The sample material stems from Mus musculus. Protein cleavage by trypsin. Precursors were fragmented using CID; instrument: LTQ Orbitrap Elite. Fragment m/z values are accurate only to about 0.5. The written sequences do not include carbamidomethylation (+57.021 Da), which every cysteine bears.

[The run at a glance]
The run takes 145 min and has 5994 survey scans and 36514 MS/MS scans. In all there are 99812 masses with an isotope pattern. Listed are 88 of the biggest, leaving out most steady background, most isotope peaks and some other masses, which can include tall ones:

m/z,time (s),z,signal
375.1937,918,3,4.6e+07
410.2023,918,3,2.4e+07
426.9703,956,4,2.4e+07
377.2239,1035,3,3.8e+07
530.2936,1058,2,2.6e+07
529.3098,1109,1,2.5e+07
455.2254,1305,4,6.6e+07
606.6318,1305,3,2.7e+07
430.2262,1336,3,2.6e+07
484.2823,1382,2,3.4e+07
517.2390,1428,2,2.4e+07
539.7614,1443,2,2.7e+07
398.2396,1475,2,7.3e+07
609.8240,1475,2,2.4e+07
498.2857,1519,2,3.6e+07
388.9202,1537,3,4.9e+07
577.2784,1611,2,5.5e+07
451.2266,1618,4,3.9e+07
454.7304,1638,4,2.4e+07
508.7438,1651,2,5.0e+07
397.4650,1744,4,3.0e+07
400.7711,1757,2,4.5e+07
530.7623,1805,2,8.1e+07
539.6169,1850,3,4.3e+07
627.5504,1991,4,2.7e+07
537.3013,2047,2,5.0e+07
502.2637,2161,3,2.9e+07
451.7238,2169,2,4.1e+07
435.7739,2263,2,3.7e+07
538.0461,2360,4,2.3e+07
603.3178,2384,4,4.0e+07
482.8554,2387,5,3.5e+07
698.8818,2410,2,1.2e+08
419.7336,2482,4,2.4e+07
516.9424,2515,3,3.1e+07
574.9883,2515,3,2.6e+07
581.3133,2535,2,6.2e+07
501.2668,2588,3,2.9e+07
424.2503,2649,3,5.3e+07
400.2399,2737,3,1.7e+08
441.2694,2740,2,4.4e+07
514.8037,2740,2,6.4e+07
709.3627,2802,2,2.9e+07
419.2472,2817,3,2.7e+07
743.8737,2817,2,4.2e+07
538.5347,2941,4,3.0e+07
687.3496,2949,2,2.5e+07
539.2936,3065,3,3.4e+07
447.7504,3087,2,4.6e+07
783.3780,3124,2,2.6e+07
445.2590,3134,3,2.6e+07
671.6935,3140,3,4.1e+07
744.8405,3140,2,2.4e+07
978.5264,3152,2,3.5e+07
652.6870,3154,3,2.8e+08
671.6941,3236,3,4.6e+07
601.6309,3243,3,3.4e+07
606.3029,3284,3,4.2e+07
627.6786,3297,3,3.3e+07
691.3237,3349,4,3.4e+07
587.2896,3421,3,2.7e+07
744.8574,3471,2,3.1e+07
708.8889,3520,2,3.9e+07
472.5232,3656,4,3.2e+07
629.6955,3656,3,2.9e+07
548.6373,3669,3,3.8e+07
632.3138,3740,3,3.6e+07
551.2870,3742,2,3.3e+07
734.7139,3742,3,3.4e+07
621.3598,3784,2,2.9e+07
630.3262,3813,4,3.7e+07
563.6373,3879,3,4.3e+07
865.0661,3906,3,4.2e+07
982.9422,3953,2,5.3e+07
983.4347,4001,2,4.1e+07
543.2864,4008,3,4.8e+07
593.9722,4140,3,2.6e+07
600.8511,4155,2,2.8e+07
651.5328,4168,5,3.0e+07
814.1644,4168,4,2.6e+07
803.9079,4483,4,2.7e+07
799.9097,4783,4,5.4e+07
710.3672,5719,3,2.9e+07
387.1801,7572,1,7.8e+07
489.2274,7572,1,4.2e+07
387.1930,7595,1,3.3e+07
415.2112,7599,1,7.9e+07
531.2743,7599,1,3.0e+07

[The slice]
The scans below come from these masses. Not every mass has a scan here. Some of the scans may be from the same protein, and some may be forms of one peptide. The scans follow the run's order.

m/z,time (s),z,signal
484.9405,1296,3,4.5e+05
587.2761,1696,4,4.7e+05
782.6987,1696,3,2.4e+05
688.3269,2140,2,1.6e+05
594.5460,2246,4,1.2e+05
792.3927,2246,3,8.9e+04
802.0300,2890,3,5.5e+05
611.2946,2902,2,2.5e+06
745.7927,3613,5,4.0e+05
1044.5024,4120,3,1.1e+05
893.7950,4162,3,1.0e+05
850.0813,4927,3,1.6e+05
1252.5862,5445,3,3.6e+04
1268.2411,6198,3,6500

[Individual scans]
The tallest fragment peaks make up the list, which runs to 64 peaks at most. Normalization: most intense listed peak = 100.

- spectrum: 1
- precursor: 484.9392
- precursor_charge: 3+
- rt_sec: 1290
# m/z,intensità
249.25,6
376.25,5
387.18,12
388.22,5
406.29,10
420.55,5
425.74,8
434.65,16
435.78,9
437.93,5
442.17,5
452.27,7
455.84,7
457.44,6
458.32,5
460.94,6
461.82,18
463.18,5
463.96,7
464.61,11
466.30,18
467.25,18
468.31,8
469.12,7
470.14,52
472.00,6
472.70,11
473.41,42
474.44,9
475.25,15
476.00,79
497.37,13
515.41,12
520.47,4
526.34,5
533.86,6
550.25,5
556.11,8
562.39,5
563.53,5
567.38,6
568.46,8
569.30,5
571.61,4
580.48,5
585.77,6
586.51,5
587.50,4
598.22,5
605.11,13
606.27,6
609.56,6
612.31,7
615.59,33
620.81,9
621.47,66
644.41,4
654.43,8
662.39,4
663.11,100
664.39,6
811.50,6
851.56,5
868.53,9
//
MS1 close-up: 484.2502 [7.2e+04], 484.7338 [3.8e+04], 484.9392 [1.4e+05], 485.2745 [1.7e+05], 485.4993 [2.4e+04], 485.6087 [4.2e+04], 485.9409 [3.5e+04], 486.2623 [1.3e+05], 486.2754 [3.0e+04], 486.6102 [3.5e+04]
What each peak is: none made
Proposed sequence: no peptide assigned

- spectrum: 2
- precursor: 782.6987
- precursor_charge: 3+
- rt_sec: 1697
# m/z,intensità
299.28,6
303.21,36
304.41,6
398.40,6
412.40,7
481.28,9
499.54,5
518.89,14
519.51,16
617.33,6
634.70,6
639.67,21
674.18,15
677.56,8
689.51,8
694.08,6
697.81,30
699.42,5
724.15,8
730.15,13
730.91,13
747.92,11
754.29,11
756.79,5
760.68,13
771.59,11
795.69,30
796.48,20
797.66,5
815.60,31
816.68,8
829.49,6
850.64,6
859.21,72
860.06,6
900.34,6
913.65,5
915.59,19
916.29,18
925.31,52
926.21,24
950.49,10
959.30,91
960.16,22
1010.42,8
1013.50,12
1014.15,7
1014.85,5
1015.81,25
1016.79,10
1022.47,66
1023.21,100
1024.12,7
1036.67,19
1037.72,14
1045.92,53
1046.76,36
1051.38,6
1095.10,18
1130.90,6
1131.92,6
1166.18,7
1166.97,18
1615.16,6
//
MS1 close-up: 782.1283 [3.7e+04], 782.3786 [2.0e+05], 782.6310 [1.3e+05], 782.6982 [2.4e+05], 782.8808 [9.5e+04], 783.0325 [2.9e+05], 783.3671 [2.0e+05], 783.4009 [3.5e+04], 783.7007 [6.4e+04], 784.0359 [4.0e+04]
What each peak is:
299.28  b4-H2O
303.21  y2
639.67  y18+++
677.56  y19+++
694.08  y12++
699.42  b8-H2O
730.15  y21+++
815.60  y15++
829.49  b17++
859.21  y16++
913.65  y8
915.59  y17++
959.30  y18++
1013.50  b21-H2O++
1015.81  y19++
1022.47  b21++
1051.38  y20++
Proposed sequence: SASALSISGGEEKSEHSEAADQR
Estimated confidence: probable
From: Nebulin (Neb, A0A571BF58)

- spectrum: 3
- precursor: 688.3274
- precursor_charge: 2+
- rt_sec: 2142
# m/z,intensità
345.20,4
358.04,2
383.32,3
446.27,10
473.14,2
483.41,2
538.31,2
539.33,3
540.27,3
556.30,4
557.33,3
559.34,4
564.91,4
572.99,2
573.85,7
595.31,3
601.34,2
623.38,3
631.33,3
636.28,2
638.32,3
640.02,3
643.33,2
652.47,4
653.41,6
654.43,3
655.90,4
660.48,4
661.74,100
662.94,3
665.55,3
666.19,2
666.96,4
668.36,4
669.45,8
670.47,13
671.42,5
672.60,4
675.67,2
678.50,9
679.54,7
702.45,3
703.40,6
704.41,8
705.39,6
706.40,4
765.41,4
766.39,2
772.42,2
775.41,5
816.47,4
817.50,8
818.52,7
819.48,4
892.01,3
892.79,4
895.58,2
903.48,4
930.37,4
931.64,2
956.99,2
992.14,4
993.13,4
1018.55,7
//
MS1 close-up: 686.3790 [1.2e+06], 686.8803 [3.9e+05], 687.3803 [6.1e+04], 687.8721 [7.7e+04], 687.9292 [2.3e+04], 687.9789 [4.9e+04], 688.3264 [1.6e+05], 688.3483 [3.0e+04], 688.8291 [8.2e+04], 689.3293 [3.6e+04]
What each peak is:
345.20  y3
358.04  b3
446.27  y4
473.14  b4
559.34  y5
643.33  y6-NH3
660.48  y6
775.41  y7
903.48  y8
930.37  b8
1018.55  y9
Proposed sequence: NDQDQDTITGLR
Estimated confidence: secure
From: Nebulin (Neb, A0A571BF58)

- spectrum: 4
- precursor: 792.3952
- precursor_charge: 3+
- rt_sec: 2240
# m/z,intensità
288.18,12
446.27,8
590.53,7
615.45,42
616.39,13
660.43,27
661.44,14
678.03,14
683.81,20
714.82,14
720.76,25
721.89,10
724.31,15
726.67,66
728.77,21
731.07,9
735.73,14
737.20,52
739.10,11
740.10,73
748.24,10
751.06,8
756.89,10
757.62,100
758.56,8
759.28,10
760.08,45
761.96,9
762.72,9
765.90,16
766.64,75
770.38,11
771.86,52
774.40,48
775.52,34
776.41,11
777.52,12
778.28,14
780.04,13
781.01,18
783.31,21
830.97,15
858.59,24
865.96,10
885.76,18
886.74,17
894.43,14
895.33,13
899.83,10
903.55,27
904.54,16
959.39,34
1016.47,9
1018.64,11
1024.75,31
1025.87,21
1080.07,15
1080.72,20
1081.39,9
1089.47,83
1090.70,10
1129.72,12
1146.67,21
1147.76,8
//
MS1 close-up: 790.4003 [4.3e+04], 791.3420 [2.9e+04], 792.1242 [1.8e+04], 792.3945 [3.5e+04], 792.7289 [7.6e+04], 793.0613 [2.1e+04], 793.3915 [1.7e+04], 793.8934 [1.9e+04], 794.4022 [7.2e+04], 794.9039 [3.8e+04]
Against scan 3, this peptide measures about 999.52 Da heavier. The peaks in common include that scan's y4, y6, y8 and y9.
What each peak is:
288.18  y2
446.27  y4
615.45  b10++
660.43  y6
661.44  y6 iso1
726.67  y18+++
737.20  b12++
766.64  y13++
858.59  b14++
894.43  y15++
903.55  y8
904.54  y8 iso1
959.39  y16++
1018.64  y9
1024.75  y17++
1089.47  y18++
1146.67  y10
1147.76  y10 iso1
Proposed sequence: VVEMEQKRNDQDQDTITGLR
Estimated confidence: secure
From: Nebulin (Neb, A0A571BF58)

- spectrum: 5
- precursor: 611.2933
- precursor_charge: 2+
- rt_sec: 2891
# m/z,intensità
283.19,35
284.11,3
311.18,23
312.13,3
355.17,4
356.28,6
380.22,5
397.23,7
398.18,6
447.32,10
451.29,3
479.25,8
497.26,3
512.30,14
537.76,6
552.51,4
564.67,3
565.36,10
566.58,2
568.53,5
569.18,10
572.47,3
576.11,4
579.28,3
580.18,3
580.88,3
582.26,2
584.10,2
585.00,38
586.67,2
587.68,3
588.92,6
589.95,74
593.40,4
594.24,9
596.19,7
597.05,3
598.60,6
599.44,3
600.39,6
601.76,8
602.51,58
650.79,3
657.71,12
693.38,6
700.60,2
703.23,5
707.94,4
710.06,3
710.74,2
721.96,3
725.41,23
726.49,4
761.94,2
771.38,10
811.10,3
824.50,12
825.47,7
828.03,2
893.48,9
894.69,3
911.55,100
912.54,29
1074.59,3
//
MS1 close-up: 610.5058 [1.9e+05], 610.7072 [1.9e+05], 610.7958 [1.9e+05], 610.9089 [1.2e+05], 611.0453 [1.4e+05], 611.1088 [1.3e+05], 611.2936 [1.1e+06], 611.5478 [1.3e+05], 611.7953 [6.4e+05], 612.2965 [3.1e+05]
What each peak is:
283.19  a2
311.18  b2
397.23  y3
447.32  y8-H2O++
479.25  b4-H2O
497.26  b4
512.30  y4
594.24  b5-NH3 or y5-NH3
602.51  parent-H2O++
693.38  b6-NH3
725.41  y6
726.49  y6 iso1
824.50  y7
825.47  b7
893.48  y8-H2O
911.55  y8
912.54  y8 iso1
1074.59  y9
Proposed sequence: FYSVNVDYSK
Estimated confidence: secure
From: Cytochrome c oxidase subunit NDUFA4 (Ndufa4, Q62425)

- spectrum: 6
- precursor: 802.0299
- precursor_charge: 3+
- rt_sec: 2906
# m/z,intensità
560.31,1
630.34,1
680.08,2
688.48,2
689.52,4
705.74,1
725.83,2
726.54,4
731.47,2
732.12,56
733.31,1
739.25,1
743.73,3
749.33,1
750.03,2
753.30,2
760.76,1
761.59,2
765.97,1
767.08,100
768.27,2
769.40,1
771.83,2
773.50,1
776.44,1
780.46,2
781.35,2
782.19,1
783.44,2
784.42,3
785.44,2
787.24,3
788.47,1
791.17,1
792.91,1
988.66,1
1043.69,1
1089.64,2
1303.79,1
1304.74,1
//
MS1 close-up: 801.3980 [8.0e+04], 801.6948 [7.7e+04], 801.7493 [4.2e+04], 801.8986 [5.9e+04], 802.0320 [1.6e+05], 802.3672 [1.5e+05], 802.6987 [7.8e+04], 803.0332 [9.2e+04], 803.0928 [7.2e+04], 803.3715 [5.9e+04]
What each peak is: none made
Proposed sequence: not identified

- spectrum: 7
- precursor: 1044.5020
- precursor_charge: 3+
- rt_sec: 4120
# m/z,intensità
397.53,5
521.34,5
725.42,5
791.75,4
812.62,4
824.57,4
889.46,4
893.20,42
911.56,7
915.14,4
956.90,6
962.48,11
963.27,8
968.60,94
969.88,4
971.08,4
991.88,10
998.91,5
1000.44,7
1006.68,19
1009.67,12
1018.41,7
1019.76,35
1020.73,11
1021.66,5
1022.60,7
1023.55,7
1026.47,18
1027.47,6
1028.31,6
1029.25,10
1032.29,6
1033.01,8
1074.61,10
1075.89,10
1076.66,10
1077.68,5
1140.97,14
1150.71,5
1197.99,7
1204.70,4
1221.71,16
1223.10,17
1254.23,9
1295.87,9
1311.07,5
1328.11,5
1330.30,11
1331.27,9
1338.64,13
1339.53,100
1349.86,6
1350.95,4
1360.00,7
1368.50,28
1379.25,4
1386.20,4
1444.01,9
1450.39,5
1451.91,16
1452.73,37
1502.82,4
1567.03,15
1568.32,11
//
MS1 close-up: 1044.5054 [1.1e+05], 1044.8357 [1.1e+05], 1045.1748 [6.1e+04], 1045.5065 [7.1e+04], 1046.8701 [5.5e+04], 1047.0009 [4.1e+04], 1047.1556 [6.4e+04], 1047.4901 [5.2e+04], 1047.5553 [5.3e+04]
What each peak is:
725.42  y6
824.57  y7
893.20  y22+++
911.56  y8
962.48  b8-H2O or y24-H2O+++
968.60  y24+++
1019.76  y17++
1029.25  b17++
1074.61  y9
1075.89  y18++
1150.71  b10
1221.71  y10
1338.64  y22++
1349.86  y11
1350.95  y11 iso1
1451.91  y24++
Proposed sequence: NNPEPWNKLGPNEQYKFYSVNVDYSK as its M+1 isotope
Estimated confidence: uncertain
Alternative assignments: NNPEPWNKLGPN(deam)EQYKFYSVNVDYSK (outside chance); NNPEPWNKLGPNEQ(deam)YKFYSVNVDYSK (outside chance)
From: Cytochrome c oxidase subunit NDUFA4 (Ndufa4, Q62425), if the peptide is right

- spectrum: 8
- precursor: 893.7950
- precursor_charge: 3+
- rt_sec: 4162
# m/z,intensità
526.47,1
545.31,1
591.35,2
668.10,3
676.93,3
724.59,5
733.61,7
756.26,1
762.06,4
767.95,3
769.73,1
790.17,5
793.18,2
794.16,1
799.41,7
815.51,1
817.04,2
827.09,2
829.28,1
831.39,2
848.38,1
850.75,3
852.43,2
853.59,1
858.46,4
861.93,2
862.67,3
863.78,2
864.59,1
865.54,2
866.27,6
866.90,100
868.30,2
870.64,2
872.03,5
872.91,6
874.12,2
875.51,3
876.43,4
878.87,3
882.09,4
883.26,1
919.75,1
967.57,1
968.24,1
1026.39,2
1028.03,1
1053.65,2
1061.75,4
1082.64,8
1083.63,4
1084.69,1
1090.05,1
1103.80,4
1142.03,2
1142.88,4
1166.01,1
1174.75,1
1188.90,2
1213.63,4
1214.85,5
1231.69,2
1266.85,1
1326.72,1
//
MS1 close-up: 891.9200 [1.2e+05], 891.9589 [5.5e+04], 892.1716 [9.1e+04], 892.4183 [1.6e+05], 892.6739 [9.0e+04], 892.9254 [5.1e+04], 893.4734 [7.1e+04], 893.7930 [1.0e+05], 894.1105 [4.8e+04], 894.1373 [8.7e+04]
What each peak is:
799.41  b13++
870.64  y8
1082.64  y10
1083.63  y10 iso1
1213.63  y11
Proposed sequence: EAWDKDKTQ(deam)IHIMPDTPDIILAK
Estimated confidence: favoured
From: Nebulin (Neb, A0A571BF58), if the peptide is right

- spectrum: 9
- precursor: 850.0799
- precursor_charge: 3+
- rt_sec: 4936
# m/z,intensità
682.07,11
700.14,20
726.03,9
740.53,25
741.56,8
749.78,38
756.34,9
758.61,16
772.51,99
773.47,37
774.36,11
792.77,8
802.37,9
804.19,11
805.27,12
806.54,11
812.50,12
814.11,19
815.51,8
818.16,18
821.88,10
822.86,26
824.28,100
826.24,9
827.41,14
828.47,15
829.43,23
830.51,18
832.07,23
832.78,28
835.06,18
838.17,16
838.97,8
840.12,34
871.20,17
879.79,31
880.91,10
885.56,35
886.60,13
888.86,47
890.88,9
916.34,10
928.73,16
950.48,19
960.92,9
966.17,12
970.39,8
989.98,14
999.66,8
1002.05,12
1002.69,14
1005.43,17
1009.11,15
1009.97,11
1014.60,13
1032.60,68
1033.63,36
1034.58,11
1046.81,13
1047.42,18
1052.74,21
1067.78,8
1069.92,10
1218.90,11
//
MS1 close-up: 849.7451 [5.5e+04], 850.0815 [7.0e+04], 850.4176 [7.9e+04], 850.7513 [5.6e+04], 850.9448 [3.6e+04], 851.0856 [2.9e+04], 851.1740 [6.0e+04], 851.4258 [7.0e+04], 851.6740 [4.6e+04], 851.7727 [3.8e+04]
What each peak is:
758.61  b14++
772.51  y6
773.47  y6 iso1
832.07  b15++ or y14-H2O++
885.56  y7
886.60  y7 iso1
888.86  b16++
999.66  y17++
1032.60  y8
1033.63  y8 iso1
1218.90  y10
Proposed sequence: NKYGSETSDFTVSVFIPEEELR as its M+1 isotope
Estimated confidence: outside chance
Alternative assignments: N(deam)KYGSETSDFTVSVFIPEEELR (outside chance)
Either deamidation, or the instrument picked a heavier isotope.
From: Myomesin-1 (Myom1, Q62234), if the peptide is right

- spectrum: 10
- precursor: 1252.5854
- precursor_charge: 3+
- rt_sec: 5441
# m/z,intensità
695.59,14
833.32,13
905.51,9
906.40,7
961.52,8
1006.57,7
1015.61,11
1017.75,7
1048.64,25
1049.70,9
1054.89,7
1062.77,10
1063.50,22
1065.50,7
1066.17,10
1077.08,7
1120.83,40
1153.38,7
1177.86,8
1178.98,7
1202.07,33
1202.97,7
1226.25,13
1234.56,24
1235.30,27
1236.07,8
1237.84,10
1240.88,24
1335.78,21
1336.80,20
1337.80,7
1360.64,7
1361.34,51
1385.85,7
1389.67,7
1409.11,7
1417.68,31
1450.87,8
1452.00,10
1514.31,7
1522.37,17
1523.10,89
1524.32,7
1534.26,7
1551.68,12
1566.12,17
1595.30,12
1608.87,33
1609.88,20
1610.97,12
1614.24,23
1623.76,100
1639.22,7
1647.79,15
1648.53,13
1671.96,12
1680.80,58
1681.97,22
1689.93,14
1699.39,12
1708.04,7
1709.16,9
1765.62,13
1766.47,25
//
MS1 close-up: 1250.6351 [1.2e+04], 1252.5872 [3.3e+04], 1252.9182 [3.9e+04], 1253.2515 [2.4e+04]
What each peak is: none made
Proposed sequence: no confident match

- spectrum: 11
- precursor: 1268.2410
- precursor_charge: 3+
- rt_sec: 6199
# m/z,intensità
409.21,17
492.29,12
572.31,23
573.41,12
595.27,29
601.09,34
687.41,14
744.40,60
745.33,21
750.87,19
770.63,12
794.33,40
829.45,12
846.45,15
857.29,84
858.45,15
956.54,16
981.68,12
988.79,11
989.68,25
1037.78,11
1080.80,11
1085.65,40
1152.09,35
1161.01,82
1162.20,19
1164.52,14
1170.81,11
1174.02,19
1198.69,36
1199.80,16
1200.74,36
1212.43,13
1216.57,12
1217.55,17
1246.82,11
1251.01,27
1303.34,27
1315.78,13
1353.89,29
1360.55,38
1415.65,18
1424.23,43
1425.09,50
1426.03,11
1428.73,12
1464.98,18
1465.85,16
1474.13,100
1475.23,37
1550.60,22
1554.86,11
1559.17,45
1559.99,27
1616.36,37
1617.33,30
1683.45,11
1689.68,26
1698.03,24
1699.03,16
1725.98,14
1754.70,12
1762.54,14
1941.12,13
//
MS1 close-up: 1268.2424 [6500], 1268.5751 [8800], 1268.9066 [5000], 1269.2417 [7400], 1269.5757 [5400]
What each peak is:
409.21  b3
572.31  b4
595.27  y5
601.09  y10++
687.41  b5
744.40  b6
745.33  b6 iso1
794.33  y7 or y14++
829.45  a7
857.29  b7
858.45  b7 iso1
956.54  b8
988.79  y17++
1037.78  y9
1080.80  y19++
1085.65  b9
1161.01  y20++
1198.69  b10
1199.80  b10 iso1
1200.74  y10
1217.55  y21++
1303.34  y23++
1315.78  y11
1424.23  y25++
1428.73  y12
1464.98  y26-H2O++
1474.13  y26++
1559.17  y28++
1616.36  y29++
1698.03  y30++
Proposed sequence: CHQ(-nh3)YDGLVELATICALCNDSALDYNEAKGVYEK
Estimated confidence: favoured
From: Sarcoplasmic/endoplasmic reticulum calcium ATPase 2 (Atp2a2, O55143), if the peptide is right

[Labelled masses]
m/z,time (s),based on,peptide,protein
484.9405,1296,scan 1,unknown,-
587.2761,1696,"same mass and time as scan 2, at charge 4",SASALSISGGEEKSEHSEAADQR,Neb
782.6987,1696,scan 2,SASALSISGGEEKSEHSEAADQR,Neb
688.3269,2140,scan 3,NDQDQDTITGLR,Neb
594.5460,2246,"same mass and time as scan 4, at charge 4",VVEMEQKRNDQDQDTITGLR,Neb
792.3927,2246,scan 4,VVEMEQKRNDQDQDTITGLR,Neb
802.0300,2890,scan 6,unknown,-
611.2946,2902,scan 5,FYSVNVDYSK,Ndufa4
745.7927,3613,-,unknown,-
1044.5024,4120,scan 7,NNPEPWNKLGPNEQYKFYSVNVDYSK as its M+1 isotope (only a guess),"Ndufa4, if the peptide is right"
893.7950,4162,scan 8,EAWDKDKTQ(deam)IHIMPDTPDIILAK (uncertain),"Neb, if the peptide is right"
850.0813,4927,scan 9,NKYGSETSDFTVSVFIPEEELR as its M+1 isotope (only a guess),"Myom1, if the peptide is right"
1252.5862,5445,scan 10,unknown,-
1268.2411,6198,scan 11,CHQ(-nh3)YDGLVELATICALCNDSALDYNEAKGVYEK (uncertain),"Atp2a2, if the peptide is right"

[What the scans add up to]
- Scans 2, 3 and 4: 3 peptides of Nebulin (Neb, A0A571BF58). These scans cover residues 7332-7351 and 7392-7414 of its 7523 residues. Scan 8 may belong here too.